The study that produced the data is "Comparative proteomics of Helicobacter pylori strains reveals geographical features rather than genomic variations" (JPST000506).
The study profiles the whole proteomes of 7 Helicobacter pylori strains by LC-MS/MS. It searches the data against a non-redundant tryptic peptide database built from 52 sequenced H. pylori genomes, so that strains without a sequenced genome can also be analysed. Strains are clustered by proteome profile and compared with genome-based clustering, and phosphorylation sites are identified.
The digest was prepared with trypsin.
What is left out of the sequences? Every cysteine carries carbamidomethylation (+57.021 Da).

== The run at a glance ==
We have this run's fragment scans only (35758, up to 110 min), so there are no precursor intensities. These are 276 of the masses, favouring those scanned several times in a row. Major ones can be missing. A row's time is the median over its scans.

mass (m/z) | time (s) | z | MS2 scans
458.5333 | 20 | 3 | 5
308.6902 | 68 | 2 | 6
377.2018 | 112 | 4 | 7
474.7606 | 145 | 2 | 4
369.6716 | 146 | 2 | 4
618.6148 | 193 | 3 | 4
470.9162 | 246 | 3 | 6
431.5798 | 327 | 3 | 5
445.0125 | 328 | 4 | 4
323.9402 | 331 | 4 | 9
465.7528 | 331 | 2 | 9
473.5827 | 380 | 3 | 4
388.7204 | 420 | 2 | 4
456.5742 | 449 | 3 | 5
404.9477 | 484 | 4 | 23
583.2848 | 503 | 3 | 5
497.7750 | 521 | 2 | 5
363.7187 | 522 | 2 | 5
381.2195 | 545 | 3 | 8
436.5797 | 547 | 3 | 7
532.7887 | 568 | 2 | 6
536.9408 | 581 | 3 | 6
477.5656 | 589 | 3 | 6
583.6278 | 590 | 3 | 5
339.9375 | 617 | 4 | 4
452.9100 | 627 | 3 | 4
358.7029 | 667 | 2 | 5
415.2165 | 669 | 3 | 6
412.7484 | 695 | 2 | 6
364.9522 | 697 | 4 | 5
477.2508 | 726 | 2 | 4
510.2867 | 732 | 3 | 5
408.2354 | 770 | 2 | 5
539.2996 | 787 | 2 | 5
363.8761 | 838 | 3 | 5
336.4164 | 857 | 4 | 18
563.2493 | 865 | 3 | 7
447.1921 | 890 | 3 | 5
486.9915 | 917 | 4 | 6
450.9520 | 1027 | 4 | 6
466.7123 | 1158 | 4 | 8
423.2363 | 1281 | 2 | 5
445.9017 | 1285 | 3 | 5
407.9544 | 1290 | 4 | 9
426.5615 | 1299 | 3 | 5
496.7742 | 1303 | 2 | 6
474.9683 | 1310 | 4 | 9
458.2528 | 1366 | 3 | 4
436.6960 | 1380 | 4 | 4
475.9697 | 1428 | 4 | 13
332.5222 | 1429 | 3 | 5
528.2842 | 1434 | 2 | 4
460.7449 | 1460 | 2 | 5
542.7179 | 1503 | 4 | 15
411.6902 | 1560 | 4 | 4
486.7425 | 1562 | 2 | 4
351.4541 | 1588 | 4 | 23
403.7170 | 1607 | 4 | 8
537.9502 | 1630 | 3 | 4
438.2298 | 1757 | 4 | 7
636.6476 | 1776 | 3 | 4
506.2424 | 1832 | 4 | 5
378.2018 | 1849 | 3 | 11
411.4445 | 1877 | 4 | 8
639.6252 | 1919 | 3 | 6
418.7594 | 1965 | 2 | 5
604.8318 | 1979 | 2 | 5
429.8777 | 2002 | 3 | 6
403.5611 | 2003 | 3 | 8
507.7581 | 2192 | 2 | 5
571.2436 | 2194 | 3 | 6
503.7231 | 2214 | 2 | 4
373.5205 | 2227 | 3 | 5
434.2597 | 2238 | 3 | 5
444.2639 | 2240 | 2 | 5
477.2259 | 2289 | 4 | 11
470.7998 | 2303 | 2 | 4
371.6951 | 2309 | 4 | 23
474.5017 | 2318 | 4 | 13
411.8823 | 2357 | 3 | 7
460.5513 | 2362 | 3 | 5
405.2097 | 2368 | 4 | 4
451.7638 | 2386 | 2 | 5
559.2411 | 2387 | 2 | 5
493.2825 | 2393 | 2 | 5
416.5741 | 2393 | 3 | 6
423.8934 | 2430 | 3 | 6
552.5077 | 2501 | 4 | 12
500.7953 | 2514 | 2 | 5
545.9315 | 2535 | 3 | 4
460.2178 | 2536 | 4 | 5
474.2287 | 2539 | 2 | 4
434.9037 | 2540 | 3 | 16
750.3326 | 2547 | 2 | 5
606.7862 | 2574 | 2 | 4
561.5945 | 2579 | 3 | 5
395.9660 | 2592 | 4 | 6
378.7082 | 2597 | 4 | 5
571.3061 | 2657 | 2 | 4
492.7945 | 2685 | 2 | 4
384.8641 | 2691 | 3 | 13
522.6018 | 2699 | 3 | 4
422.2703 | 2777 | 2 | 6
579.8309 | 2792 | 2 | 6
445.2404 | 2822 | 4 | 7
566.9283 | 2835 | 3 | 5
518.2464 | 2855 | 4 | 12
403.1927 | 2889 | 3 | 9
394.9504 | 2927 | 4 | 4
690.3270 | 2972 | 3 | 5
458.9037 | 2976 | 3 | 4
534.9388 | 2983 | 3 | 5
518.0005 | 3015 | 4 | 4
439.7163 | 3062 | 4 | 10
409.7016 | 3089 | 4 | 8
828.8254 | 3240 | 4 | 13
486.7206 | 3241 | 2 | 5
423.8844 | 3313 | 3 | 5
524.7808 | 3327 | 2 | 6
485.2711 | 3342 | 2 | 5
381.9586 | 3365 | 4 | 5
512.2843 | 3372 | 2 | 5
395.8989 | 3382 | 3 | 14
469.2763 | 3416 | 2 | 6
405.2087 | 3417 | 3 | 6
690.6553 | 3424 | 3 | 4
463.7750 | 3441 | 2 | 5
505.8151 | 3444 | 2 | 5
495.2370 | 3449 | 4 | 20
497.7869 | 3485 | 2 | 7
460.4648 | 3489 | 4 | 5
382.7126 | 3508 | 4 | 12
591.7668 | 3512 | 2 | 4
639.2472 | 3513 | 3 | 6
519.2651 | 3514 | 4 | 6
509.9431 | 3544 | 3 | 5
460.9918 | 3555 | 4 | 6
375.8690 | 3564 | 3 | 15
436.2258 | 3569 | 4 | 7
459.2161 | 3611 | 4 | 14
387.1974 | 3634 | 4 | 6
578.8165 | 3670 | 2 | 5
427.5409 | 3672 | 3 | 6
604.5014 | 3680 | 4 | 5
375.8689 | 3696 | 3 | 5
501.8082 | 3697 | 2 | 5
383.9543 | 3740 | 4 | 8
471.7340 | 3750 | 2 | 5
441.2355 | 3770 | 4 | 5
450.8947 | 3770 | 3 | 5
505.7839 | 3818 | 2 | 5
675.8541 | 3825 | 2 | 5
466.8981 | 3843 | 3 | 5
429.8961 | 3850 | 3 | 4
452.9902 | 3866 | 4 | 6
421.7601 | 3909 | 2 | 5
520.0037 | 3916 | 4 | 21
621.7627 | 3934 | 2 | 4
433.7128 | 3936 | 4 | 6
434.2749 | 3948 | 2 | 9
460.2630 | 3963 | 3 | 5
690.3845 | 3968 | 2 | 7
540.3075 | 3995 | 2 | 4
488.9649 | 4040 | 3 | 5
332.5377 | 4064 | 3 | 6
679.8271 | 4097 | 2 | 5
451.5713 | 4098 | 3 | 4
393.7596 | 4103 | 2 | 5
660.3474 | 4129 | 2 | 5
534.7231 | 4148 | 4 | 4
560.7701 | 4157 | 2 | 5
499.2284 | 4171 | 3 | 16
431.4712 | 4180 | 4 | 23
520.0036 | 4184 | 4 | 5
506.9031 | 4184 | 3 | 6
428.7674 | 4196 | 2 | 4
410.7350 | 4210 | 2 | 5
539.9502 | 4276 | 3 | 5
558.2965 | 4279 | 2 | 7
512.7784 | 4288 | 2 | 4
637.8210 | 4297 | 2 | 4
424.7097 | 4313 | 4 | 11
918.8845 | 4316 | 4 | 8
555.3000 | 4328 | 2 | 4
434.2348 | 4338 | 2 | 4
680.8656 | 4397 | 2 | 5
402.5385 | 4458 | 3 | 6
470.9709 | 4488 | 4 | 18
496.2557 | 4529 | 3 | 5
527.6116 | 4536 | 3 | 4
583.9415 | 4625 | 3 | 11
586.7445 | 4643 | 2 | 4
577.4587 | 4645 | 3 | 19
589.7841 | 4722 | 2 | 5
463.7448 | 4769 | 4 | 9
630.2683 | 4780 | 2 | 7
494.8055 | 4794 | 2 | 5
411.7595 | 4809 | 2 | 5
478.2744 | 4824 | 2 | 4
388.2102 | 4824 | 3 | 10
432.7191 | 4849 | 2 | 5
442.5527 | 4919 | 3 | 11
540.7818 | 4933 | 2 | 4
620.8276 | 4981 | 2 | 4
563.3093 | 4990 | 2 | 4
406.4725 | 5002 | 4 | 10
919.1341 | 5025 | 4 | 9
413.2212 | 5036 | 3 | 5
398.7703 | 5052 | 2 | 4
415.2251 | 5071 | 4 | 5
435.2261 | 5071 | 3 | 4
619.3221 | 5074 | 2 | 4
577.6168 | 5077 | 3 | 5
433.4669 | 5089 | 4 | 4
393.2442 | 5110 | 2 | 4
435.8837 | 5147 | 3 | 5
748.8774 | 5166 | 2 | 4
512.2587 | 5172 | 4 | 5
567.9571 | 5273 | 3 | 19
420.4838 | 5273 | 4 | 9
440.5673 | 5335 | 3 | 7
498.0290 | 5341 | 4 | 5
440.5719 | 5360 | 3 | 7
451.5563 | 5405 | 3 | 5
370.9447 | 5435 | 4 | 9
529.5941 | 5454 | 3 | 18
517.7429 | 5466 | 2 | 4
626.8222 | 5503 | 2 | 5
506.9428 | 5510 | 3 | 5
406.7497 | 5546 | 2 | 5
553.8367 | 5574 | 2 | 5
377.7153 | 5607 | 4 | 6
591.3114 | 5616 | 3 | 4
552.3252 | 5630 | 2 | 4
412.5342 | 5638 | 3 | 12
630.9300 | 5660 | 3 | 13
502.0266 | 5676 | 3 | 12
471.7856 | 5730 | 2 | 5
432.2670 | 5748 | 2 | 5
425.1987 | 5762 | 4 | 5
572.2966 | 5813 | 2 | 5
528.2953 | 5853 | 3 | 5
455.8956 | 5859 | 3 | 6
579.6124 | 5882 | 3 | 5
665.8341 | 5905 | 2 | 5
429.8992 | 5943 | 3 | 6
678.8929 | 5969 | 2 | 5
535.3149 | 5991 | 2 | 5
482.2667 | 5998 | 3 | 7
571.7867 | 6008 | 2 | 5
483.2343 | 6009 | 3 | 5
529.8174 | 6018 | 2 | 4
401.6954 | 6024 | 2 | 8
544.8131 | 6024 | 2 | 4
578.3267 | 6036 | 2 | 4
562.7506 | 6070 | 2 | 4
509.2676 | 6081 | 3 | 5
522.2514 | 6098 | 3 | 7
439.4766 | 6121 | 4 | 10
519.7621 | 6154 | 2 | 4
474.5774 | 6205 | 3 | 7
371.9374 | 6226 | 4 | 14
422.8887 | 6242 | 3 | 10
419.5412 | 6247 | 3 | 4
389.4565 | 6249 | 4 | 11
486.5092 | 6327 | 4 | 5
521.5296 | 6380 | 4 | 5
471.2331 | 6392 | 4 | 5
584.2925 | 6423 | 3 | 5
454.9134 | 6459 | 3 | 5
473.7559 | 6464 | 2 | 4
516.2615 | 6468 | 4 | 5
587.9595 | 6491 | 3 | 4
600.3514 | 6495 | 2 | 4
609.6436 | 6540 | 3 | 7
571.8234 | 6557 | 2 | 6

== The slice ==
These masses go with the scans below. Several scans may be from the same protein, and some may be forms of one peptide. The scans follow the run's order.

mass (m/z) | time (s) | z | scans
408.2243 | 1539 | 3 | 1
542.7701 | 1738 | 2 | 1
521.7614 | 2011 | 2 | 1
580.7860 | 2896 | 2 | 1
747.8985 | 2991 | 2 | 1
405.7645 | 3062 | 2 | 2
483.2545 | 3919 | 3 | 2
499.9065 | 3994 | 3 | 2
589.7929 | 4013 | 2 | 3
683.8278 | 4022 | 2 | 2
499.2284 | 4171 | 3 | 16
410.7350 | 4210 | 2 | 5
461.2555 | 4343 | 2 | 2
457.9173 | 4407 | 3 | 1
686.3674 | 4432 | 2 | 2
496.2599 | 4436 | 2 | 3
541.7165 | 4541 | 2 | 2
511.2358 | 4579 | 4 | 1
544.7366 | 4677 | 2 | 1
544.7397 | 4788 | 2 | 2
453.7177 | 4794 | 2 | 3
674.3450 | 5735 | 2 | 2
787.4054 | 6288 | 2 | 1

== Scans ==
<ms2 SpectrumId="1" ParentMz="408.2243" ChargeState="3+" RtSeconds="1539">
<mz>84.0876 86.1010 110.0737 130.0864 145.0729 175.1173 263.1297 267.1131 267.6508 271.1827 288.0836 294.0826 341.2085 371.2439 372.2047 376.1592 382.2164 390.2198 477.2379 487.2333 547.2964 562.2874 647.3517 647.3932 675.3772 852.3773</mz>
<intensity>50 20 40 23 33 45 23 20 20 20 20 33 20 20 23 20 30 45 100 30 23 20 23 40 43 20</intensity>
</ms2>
Leading candidate: LREYLASGSAR
Confidence: 0.90
Marked peaks:
175.1173: y1
371.2439: a3
372.2047: y4-H2O
477.2379: y5
562.2874: b4
675.3772: b5

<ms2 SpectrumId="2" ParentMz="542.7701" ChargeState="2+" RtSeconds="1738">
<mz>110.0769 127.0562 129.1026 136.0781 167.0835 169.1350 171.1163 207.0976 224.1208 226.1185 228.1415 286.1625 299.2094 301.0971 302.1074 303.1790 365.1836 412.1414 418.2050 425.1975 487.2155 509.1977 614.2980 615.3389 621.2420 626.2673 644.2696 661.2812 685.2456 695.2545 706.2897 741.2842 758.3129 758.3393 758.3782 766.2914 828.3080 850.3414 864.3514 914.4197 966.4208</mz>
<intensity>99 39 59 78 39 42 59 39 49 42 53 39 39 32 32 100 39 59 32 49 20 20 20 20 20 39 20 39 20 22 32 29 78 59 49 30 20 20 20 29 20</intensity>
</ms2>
Leading candidate: GLGVPQDDQR
Confidence: 0.99
Marked peaks:
303.1790: y2
418.2050: y3
644.2696: y5-NH3
661.2812: y5
758.3393: y6
914.4197: y8

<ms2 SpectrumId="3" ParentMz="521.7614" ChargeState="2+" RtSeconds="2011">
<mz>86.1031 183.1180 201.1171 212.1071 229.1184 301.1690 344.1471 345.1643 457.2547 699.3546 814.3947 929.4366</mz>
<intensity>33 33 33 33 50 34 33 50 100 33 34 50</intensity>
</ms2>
Leading candidate: LDDLEPNAR
Confidence: 0.99
Marked peaks:
229.1184: b2
344.1471: b3
457.2547: y4
929.4366: y8

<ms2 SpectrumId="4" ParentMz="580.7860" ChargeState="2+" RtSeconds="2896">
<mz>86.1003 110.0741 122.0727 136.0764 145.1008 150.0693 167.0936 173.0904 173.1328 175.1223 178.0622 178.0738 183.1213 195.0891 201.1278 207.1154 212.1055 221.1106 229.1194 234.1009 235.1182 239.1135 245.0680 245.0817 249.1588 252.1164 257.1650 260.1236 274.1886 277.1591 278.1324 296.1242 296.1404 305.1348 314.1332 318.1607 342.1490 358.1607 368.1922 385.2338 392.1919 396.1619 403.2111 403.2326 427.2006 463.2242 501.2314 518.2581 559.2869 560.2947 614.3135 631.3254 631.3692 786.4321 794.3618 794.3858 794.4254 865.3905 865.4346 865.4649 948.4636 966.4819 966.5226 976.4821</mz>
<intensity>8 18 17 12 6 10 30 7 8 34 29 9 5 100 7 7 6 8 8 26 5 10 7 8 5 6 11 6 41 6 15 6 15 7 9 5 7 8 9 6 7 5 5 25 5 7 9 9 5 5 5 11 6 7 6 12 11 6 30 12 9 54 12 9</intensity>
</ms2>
Leading candidate: GHTAYLDEVR
Confidence: 0.99
Marked peaks:
110.0741: immonium H
136.0764: immonium Y
167.0936: a2
175.1223: y1
195.0891: b2
229.1194: LD internal
239.1135: HT internal
257.1650: y2-NH3
274.1886: y2
296.1404: b3
358.1607: LDE internal
403.2326: y3
463.2242: AYLD internal
501.2314: y4-NH3
518.2581: y4
614.3135: y5-NH3
865.4346: y7
948.4636: y8-H2O
966.4819: y8

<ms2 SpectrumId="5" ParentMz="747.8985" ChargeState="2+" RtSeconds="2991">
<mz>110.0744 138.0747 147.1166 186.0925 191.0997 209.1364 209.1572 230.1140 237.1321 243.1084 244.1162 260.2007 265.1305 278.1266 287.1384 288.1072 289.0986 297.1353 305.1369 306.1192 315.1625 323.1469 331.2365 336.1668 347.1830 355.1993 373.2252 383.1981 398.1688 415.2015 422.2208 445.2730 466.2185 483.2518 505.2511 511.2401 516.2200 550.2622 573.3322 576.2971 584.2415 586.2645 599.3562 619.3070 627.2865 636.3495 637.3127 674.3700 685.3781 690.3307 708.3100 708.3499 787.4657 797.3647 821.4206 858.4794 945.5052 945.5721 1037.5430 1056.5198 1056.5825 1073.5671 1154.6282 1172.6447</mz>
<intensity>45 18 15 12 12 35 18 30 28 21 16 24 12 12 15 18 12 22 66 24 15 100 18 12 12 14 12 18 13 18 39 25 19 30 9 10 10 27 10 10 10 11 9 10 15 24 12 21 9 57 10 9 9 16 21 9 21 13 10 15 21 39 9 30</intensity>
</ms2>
Leading candidate: NAHVQSALTQNALK
Confidence: 0.99
Marked peaks:
260.2007: y2
305.1369: b3-H2O
306.1192: b3-NH3
323.1469: b3
331.2365: y3
422.2208: b4
445.2730: y4
573.3322: y5
619.3070: b6-H2O
637.3127: b6
674.3700: y6
690.3307: b7-H2O
708.3499: b7
787.4657: y7
821.4206: b8
1056.5825: y10-NH3
1172.6447: y11

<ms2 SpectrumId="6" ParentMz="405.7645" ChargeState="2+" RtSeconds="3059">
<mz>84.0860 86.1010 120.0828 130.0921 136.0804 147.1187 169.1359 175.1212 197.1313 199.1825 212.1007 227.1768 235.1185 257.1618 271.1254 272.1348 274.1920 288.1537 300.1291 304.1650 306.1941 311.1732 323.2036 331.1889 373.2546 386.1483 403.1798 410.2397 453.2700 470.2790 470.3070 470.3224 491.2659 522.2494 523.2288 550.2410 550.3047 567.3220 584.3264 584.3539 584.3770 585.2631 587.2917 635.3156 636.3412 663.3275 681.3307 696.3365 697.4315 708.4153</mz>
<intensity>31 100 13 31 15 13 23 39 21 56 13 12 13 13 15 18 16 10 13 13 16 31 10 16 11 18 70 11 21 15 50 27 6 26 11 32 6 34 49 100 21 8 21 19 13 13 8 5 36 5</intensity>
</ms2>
Leading candidate: IINPVVR
Confidence: 0.99
Marked peaks:
175.1212: y1
199.1825: a2
227.1768: b2
257.1618: y2-NH3
274.1920: y2
311.1732: NPV internal
323.2036: b3-H2O
373.2546: y3
410.2397: NPVV internal
470.3070: y4
567.3220: y5-NH3
584.3539: y5
697.4315: y6

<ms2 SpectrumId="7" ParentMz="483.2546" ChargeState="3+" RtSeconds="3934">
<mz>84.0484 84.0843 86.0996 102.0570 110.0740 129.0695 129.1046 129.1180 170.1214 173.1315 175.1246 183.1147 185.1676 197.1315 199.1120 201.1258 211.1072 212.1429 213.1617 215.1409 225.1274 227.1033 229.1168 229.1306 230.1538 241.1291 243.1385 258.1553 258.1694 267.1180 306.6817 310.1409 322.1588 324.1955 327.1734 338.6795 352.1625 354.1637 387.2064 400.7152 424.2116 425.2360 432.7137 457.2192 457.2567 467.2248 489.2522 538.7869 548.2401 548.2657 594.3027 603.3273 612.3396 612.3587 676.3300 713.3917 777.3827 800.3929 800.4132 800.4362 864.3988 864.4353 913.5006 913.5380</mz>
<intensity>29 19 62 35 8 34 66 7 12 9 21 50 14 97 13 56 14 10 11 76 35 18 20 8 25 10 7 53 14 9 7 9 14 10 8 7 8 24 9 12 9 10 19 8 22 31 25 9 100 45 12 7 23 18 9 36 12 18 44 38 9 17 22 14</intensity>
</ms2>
Leading candidate: EIEVLSTKPEM[Oxidation]R
Confidence: 0.99
Marked peaks:
215.1409: a2
225.1274: b2-H2O
243.1385: b2
258.1553: y2-CH4SO
322.1588: y2
338.6795: y5^2+
354.1637: b3-H2O
400.7152: y7-CH4SO^2+
432.7137: y7^2+
457.2567: y8-CH4SO^2+
489.2522: y8^2+
538.7869: y9^2+
548.2401: y4
594.3027: y10-H2O^2+
612.3396: y5-CH4SO
713.3917: y6-CH4SO
777.3827: y6
864.4353: y7
913.5006: y8-CH4SO

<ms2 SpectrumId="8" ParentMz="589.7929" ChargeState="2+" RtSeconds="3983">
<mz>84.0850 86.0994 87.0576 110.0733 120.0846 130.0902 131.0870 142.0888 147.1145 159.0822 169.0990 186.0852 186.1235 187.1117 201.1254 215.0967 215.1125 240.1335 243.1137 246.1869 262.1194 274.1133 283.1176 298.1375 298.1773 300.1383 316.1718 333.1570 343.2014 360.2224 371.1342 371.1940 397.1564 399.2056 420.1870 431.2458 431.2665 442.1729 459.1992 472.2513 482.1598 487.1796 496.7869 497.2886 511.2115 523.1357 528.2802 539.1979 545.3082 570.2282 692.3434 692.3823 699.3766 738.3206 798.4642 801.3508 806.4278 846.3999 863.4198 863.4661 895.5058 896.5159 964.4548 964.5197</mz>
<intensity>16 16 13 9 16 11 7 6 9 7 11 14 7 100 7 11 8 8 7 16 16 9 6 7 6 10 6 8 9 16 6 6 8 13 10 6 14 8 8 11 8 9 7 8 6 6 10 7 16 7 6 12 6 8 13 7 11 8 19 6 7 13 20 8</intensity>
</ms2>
Leading candidate: DVTGNFNANVK
Confidence: 0.99
Marked peaks:
87.0576: immonium N
120.0846: immonium F
130.0902: y1-NH3
147.1145: y1
187.1117: a2
246.1869: y2
298.1375: b3-H2O
343.2014: y3-NH3
360.2224: y3
431.2665: y4
528.2802: y5-NH3
545.3082: y5
692.3823: y6
801.3508: b8-H2O
806.4278: y7

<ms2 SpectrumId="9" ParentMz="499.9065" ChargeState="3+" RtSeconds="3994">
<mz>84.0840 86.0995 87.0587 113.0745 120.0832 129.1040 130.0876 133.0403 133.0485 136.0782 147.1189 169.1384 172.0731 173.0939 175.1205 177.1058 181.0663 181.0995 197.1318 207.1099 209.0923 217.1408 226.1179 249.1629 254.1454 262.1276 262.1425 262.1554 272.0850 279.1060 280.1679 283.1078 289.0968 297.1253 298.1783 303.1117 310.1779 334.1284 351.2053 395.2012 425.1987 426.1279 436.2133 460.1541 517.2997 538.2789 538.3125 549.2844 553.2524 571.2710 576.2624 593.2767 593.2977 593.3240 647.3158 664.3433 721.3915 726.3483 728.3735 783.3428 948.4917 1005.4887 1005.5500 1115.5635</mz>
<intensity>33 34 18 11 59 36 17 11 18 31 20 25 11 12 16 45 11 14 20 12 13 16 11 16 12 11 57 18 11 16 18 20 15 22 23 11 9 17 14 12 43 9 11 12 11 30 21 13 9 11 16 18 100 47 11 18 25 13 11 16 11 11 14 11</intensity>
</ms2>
Leading candidate: GFCQGNLKPTYGR
Confidence: 0.99
Marked peaks:
120.0832: immonium F
133.0403: immonium C(cam)
136.0782: immonium Y
175.1205: y1
395.2012: y3
460.1541: CQGN internal
576.2624: y5-NH3
593.2977: y5
647.3158: y11^2+
721.3915: y6
1005.5500: y9

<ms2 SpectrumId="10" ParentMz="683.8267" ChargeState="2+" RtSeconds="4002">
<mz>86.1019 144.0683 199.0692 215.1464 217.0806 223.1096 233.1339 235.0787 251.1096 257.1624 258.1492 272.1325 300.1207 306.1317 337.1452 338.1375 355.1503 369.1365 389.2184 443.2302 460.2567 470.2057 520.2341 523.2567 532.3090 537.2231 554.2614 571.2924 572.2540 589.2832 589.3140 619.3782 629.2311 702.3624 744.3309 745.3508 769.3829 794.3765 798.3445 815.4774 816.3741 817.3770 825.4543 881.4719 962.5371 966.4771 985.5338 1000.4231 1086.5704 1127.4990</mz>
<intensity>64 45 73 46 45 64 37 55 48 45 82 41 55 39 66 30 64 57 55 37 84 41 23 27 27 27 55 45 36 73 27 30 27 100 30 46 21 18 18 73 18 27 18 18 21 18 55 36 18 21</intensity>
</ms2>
Leading candidate: DTTSM[Oxidation]LIEANQK
Confidence: 0.90
Marked peaks:
199.0692: b2-H2O
217.0806: b2
257.1624: y2-H2O
258.1492: y2-NH3
300.1207: b3-H2O
389.2184: y3
443.2302: y4-NH3
460.2567: y4
571.2924: y5-H2O
589.2832: y5
815.4774: y7

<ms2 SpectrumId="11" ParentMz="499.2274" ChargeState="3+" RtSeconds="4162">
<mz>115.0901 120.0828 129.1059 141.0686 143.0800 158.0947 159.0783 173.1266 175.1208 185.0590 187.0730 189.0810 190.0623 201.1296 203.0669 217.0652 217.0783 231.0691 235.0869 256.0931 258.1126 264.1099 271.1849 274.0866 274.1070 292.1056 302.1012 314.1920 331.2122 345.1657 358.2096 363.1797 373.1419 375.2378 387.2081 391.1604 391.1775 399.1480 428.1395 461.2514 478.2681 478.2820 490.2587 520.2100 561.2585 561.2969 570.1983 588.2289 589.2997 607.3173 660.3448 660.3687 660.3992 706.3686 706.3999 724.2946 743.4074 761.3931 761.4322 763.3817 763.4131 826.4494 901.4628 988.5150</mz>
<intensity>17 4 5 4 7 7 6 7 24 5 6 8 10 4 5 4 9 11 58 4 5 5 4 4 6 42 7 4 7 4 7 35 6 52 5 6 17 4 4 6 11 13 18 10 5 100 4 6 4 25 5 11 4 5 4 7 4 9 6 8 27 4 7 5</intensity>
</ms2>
Leading candidate: AADDASGM[Oxidation]TVADSLR
Confidence: 0.99
Marked peaks:
143.0800: b2
158.0947: y1-NH3
175.1208: y1
256.0931: DAS-H2O internal
258.1126: b3
274.1070: DAS internal
302.1012: ADD internal
358.2096: y3-NH3
373.1419: b4
375.2378: y3
490.2587: y4
561.2969: y5
588.2289: b7
660.3687: y6
743.4074: y7-H2O
988.5150: y10-CH4SO

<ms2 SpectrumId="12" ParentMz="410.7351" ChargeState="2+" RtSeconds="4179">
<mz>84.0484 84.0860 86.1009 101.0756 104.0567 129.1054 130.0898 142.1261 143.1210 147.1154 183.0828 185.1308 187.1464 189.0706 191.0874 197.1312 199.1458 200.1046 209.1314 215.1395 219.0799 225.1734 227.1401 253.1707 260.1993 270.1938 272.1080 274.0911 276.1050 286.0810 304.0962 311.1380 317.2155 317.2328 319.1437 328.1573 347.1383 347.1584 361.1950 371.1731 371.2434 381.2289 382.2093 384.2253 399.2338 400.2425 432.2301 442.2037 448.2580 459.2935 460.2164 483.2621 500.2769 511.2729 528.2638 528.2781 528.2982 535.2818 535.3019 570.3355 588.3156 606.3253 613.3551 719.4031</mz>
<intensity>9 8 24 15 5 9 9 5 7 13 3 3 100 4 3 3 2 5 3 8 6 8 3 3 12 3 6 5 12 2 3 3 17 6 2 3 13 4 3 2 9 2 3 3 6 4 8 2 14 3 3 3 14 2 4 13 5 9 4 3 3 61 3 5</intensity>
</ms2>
Leading candidate: TLASMGLK
Confidence: 0.99
Marked peaks:
147.1154: y1
187.1464: a2
189.0706: MG internal
197.1312: b2-H2O
215.1395: b2
219.0799: SM internal
260.1993: y2
317.2155: y3
347.1383: ASMG internal
448.2580: y4
535.2818: y5
588.3156: y6-H2O
606.3253: y6
719.4031: y7

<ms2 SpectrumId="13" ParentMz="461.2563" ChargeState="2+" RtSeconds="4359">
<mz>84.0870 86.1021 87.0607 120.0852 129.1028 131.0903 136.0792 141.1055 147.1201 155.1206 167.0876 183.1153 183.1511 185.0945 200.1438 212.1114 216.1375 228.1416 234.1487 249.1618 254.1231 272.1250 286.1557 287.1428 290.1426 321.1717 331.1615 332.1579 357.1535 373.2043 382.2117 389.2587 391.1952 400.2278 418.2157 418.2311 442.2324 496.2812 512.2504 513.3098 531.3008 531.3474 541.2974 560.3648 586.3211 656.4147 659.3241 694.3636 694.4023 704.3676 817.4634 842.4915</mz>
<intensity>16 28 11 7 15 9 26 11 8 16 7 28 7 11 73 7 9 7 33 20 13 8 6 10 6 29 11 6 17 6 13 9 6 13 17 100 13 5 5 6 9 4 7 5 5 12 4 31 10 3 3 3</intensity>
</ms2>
Leading candidate: NLYLPSSK
Confidence: 0.98
Marked peaks:
129.1028: y1-H2O
216.1375: y2-H2O
234.1487: y2
272.1250: PSS internal
321.1717: y3
391.1952: b3
418.2311: y4
513.3098: y5-H2O
531.3008: y5
694.3636: y6

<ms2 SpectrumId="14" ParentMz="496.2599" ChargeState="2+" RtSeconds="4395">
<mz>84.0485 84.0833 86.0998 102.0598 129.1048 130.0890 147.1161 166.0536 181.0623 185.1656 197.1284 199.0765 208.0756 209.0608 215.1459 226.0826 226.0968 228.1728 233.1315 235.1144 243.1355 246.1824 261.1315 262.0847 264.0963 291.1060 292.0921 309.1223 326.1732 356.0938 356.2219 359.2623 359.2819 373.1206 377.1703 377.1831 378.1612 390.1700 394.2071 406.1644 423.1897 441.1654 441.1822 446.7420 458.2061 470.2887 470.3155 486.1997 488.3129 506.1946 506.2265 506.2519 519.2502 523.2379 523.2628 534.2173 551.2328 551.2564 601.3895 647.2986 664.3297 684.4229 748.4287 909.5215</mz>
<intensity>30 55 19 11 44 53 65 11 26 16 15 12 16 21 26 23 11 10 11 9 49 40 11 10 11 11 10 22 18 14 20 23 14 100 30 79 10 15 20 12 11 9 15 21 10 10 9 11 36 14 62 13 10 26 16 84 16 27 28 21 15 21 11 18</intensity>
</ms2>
Leading candidate: ENM[Oxidation]LELVK
Confidence: 0.99
Marked peaks:
226.0826: b2-H2O
228.1728: y2-H2O
246.1824: y2
359.2623: y3
373.1206: b3-H2O
470.2887: y4-H2O
486.1997: b4-H2O
488.3129: y4
601.3895: y5
748.4287: y6

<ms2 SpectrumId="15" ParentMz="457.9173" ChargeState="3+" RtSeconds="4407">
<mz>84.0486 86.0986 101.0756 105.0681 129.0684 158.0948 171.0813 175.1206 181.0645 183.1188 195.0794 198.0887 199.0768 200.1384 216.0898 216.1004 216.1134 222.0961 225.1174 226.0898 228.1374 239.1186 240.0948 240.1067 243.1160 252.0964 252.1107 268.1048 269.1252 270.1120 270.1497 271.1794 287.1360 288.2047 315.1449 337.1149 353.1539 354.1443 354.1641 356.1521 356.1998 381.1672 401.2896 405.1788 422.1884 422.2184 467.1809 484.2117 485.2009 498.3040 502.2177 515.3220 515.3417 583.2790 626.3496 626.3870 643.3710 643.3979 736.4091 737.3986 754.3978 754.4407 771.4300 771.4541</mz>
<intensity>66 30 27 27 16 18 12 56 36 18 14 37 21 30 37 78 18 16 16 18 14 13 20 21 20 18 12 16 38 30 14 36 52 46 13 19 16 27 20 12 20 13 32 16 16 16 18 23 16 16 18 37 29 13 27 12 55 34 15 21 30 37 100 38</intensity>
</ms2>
Leading candidate: SQANTVQQNILR
Confidence: 0.99
Marked peaks:
86.0986: immonium L/I
158.0948: y1-NH3
175.1206: y1
198.0887: b2-H2O
216.1004: b2
269.1252: b3-H2O
270.1120: b3-NH3
271.1794: y2-NH3
287.1360: b3
288.2047: y2
401.2896: y3
484.2117: b5-H2O
485.2009: b5-NH3
498.3040: y4-NH3
515.3417: y4
583.2790: b6-H2O
643.3979: y5
771.4541: y6

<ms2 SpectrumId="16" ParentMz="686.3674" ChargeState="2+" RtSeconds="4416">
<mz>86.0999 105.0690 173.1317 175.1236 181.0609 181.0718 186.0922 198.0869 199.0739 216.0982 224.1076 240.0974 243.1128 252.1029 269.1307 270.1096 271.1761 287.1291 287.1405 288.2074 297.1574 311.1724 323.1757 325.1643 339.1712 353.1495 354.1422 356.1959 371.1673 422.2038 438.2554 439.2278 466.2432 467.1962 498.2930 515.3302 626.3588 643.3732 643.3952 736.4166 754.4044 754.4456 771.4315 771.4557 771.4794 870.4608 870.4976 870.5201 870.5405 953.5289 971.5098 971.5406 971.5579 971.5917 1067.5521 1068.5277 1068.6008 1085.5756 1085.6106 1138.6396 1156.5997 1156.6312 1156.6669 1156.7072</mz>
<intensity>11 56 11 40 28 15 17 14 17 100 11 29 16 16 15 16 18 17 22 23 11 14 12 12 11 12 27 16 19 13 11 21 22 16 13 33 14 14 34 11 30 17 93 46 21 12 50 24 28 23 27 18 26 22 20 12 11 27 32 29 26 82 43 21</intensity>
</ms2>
Same neutral mass as scan 15, in a different charge state and at about the same time. Shared peaks include scan 15's b2, b3, y2, y4, y5 and y6.
Leading candidate: SQANTVQQNILR
Confidence: 0.99
Marked peaks:
198.0869: b2-H2O
199.0739: b2-NH3
216.0982: b2
270.1096: b3-NH3
271.1761: y2-NH3
287.1405: b3
288.2074: y2
356.1959: VQQ internal
371.1673: QQN internal
515.3302: y4
626.3588: y5-NH3
643.3952: y5
771.4557: y6
870.5201: y7
971.5579: y8
1068.6008: y9-NH3
1085.6106: y9
1138.6396: y10-H2O
1156.6312: y10

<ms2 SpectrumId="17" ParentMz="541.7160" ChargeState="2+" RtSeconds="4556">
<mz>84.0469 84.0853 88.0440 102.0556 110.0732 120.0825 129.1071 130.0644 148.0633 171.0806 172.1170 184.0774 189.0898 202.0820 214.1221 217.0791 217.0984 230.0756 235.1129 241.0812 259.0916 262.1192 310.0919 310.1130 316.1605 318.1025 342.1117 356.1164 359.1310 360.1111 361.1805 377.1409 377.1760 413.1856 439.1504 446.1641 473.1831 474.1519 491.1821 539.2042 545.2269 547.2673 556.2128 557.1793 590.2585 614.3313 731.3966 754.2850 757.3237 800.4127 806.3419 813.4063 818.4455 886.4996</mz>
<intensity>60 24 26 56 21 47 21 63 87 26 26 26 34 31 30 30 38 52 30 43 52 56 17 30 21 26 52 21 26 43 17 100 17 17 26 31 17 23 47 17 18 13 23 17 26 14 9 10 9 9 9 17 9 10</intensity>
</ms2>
Leading candidate: NDFNVESEE
Confidence: 0.99
Marked peaks:
102.0556: immonium E
120.0825: immonium F
148.0633: y1
202.0820: a2
230.0756: b2
259.0916: y2-H2O
359.1310: b3-H2O
377.1409: b3
473.1831: b4-H2O
491.1821: b4
590.2585: b5
806.3419: b7

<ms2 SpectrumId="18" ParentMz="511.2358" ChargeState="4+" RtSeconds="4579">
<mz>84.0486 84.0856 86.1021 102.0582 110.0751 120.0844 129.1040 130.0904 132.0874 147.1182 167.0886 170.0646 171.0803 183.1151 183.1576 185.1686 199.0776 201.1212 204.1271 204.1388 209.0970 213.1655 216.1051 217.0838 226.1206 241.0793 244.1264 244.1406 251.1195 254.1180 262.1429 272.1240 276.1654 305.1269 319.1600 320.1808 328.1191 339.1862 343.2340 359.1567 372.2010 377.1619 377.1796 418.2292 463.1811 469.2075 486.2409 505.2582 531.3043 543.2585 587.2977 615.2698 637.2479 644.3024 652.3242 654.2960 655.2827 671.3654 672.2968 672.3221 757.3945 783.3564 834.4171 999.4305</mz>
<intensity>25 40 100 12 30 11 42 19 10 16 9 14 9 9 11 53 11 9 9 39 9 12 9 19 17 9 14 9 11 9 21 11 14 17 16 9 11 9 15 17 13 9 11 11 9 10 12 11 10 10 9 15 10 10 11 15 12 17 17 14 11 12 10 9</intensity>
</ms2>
Leading candidate: TNRNEGIEESEMFKDDK
Confidence: 0.99
Marked peaks:
244.1264: y2-H2O
262.1429: y2
359.1567: y3-H2O
372.2010: b3
377.1619: y3
469.2075: b4-NH3
486.2409: b4
505.2582: y4
615.2698: b5
644.3024: a6
652.3242: y5
654.2960: b6-H2O
655.2827: b6-NH3
672.2968: b6
783.3564: y6
999.4305: y8

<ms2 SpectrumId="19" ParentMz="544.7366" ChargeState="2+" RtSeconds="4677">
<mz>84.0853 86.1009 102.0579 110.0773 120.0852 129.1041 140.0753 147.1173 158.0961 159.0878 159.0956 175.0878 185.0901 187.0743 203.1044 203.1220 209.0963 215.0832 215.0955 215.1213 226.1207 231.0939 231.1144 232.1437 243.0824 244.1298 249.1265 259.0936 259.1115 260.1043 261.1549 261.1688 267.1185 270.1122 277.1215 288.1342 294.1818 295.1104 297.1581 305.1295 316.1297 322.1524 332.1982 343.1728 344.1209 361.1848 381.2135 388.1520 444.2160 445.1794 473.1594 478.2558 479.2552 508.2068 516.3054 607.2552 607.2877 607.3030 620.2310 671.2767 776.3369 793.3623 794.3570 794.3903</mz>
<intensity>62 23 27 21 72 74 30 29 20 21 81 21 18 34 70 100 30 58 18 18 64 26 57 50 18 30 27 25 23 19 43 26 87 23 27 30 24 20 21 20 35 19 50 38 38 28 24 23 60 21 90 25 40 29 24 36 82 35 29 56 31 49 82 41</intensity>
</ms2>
Leading candidate: M[Oxidation]FGEEFANK
Confidence: 0.90
Marked peaks:
231.1144: b2-CH4SO
244.1298: y2-NH3
261.1549: y2
267.1185: a2
288.1342: b3-CH4SO
295.1104: b2
332.1982: y3
479.2552: y4
794.3570: y7

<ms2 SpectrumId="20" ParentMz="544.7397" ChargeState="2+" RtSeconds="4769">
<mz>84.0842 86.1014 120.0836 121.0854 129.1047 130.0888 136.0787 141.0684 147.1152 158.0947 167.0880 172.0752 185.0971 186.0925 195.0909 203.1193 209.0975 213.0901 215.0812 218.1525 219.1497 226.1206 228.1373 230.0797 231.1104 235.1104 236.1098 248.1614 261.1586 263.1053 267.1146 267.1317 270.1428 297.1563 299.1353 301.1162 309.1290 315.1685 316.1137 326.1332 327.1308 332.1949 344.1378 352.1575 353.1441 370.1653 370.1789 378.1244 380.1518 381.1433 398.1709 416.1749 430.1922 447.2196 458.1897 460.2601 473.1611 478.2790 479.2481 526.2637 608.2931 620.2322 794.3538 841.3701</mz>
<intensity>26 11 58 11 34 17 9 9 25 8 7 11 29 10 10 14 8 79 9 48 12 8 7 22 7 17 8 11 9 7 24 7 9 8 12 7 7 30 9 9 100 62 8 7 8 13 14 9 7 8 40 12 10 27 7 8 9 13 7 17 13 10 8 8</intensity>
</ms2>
Same precursor as scan 19, but 2 min later. The peaks in common include scan 19's y2, y3 and y7.
Leading candidate: M[Oxidation]FGEEFANK
Confidence: 0.99
Marked peaks:
120.0836: immonium F
121.0854: immonium F iso1
129.1047: y1-H2O
130.0888: y1-NH3
147.1152: y1
261.1586: y2
267.1146: a2
315.1685: y3-NH3
316.1137: GEE internal
332.1949: y3
608.2931: y5
794.3538: y7

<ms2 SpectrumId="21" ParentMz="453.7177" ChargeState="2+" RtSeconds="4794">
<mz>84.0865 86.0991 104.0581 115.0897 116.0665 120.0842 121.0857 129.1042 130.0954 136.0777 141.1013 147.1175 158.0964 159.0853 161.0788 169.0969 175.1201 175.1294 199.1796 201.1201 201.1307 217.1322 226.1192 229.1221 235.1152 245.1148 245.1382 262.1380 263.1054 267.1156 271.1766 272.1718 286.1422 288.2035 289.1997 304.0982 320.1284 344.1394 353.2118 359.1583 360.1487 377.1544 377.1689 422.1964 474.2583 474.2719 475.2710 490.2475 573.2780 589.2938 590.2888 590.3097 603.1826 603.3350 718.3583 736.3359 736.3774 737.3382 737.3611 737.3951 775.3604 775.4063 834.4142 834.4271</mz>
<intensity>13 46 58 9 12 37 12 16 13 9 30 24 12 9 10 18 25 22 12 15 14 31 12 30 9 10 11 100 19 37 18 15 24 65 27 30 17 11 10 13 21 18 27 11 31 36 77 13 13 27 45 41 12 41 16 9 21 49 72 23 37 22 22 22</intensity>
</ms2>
Leading candidate: MGDLLDDK
Confidence: 0.99
Marked peaks:
86.0991: immonium L/I
245.1148: y2-NH3
262.1380: y2
304.0982: b3
359.1583: y3-H2O
377.1689: y3
490.2475: y4
603.3350: y5
718.3583: y6

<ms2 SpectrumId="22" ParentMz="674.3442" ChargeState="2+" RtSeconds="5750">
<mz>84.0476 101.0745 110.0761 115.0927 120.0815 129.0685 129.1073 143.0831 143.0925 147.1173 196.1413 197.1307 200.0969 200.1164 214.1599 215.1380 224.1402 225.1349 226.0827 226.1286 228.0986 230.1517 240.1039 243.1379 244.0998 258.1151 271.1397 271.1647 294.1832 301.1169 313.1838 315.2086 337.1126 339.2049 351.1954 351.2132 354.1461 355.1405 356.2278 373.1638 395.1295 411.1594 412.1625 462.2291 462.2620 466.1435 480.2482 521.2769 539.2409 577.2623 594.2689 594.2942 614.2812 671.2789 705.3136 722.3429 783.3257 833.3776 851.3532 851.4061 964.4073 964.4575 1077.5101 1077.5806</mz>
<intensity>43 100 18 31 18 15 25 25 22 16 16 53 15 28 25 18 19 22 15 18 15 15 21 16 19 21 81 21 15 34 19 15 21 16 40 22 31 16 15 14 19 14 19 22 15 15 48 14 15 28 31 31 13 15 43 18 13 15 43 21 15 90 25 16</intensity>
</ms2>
Leading candidate: AAQILEQNEGFK
Confidence: 0.99
Marked peaks:
120.0815: immonium F
143.0831: b2
271.1397: b3
294.1832: y2
301.1169: NEG internal
462.2291: y4-H2O
480.2482: y4
577.2623: y5-NH3
594.2942: y5
705.3136: y6-NH3
722.3429: y6
833.3776: y7-H2O
851.4061: y7
964.4575: y8
1077.5806: y9

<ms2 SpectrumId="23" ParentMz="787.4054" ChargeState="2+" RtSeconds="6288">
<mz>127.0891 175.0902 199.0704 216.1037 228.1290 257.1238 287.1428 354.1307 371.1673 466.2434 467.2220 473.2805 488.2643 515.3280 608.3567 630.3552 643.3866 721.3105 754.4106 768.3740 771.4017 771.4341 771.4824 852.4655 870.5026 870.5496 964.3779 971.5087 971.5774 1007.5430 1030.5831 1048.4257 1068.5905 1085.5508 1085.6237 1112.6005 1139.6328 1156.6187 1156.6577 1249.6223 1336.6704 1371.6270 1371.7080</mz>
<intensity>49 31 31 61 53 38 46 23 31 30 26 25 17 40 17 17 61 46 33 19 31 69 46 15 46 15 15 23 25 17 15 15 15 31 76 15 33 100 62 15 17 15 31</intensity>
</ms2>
Relative to scan 16, this peptide measures about 202.08 Da heavier. The peaks in common include that scan's y4, y5, y7, y8 and y9.
Leading candidate: AMSQANTVQQNILR
Confidence: 0.99
Marked peaks:
175.0902: a2
371.1673: QQN internal
515.3280: y4
643.3866: y5
754.4106: y6-NH3
771.4341: y6
870.5026: y7
971.5774: y8
1068.5905: y9-NH3
1085.6237: y9
1139.6328: y10-NH3
1156.6577: y10
1371.7080: y12

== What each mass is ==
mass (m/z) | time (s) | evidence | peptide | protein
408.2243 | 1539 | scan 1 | LREYLASGSAR | lpxB
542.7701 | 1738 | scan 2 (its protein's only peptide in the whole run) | GLGVPQDDQR | Beta-lactamase (A0AAE7P6S6) (rests on one peptide)
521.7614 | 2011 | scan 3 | LDDLEPNAR | purA
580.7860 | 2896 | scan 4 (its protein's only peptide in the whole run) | GHTAYLDEVR | HP0268 domain-containing protein (A0A024C420) (rests on one peptide)
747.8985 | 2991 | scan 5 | NAHVQSALTQNALK | flaA
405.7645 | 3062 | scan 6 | IINPVVR | Band 7 domain-containing protein (A0A024C3S1)
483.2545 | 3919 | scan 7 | EIEVLSTKPEM[Oxidation]R | rpmE
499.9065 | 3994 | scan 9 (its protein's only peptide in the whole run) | GFCQGNLKPTYGR | Amidophosphoribosyltransferase (A0A7Z6SR29) (rests on one peptide)
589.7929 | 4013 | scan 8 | DVTGNFNANVK | flaA
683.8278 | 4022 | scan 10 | DTTSM[Oxidation]LIEANQK | purA
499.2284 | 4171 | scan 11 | AADDASGM[Oxidation]TVADSLR | flaA
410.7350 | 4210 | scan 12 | TLASMGLK | fabG
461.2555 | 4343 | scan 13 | NLYLPSSK | Cytochrome C biogenesis protein (A0ABD4B6N0)
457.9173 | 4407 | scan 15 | SQANTVQQNILR | flaA
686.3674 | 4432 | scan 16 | SQANTVQQNILR | flaA
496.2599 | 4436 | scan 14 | ENM[Oxidation]LELVK | rplA
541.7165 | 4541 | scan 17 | NDFNVESEE | lysS
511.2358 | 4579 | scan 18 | TNRNEGIEESEMFKDDK | a variant or close relative of Cytochrome C biogenesis protein (A0ABD4B6N0)
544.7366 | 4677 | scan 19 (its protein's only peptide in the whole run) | M[Oxidation]FGEEFANK | Putative inner membrane protein (A0A1V3AKG3) (rests on one peptide)
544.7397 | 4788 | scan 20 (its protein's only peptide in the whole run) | M[Oxidation]FGEEFANK | Putative inner membrane protein (A0A1V3AKG3) (rests on one peptide)
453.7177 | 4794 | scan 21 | MGDLLDDK | purA
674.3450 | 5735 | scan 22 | AAQILEQNEGFK | lpxB
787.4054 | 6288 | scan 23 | AMSQANTVQQNILR | flaA

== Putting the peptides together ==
- Scans 1 and 22: 2 peptides of Lipid-A-disaccharide synthase (lpxB, A0AAD1G459). These scans cover residues 188-199 and 337-347 of its 360 residues.
- Scans 3, 10 and 21: 3 peptides of Adenylosuccinate synthetase (purA, Q9ZMI1). These scans cover residues 140-147, 194-205 and 374-382 of its 411 residues.
- Scans 5, 8, 11, 15, 16 and 23: 5 peptides of Flagellin A (flaA, P0A0S1). These scans cover residues 13-26, 41-55, 382-392 and 494-507 of its 510 residues.
- Scans 13 and 18: 2 peptides of Cytochrome C biogenesis protein (AM496_03030, A0ABD4B6N0) or of its close relatives.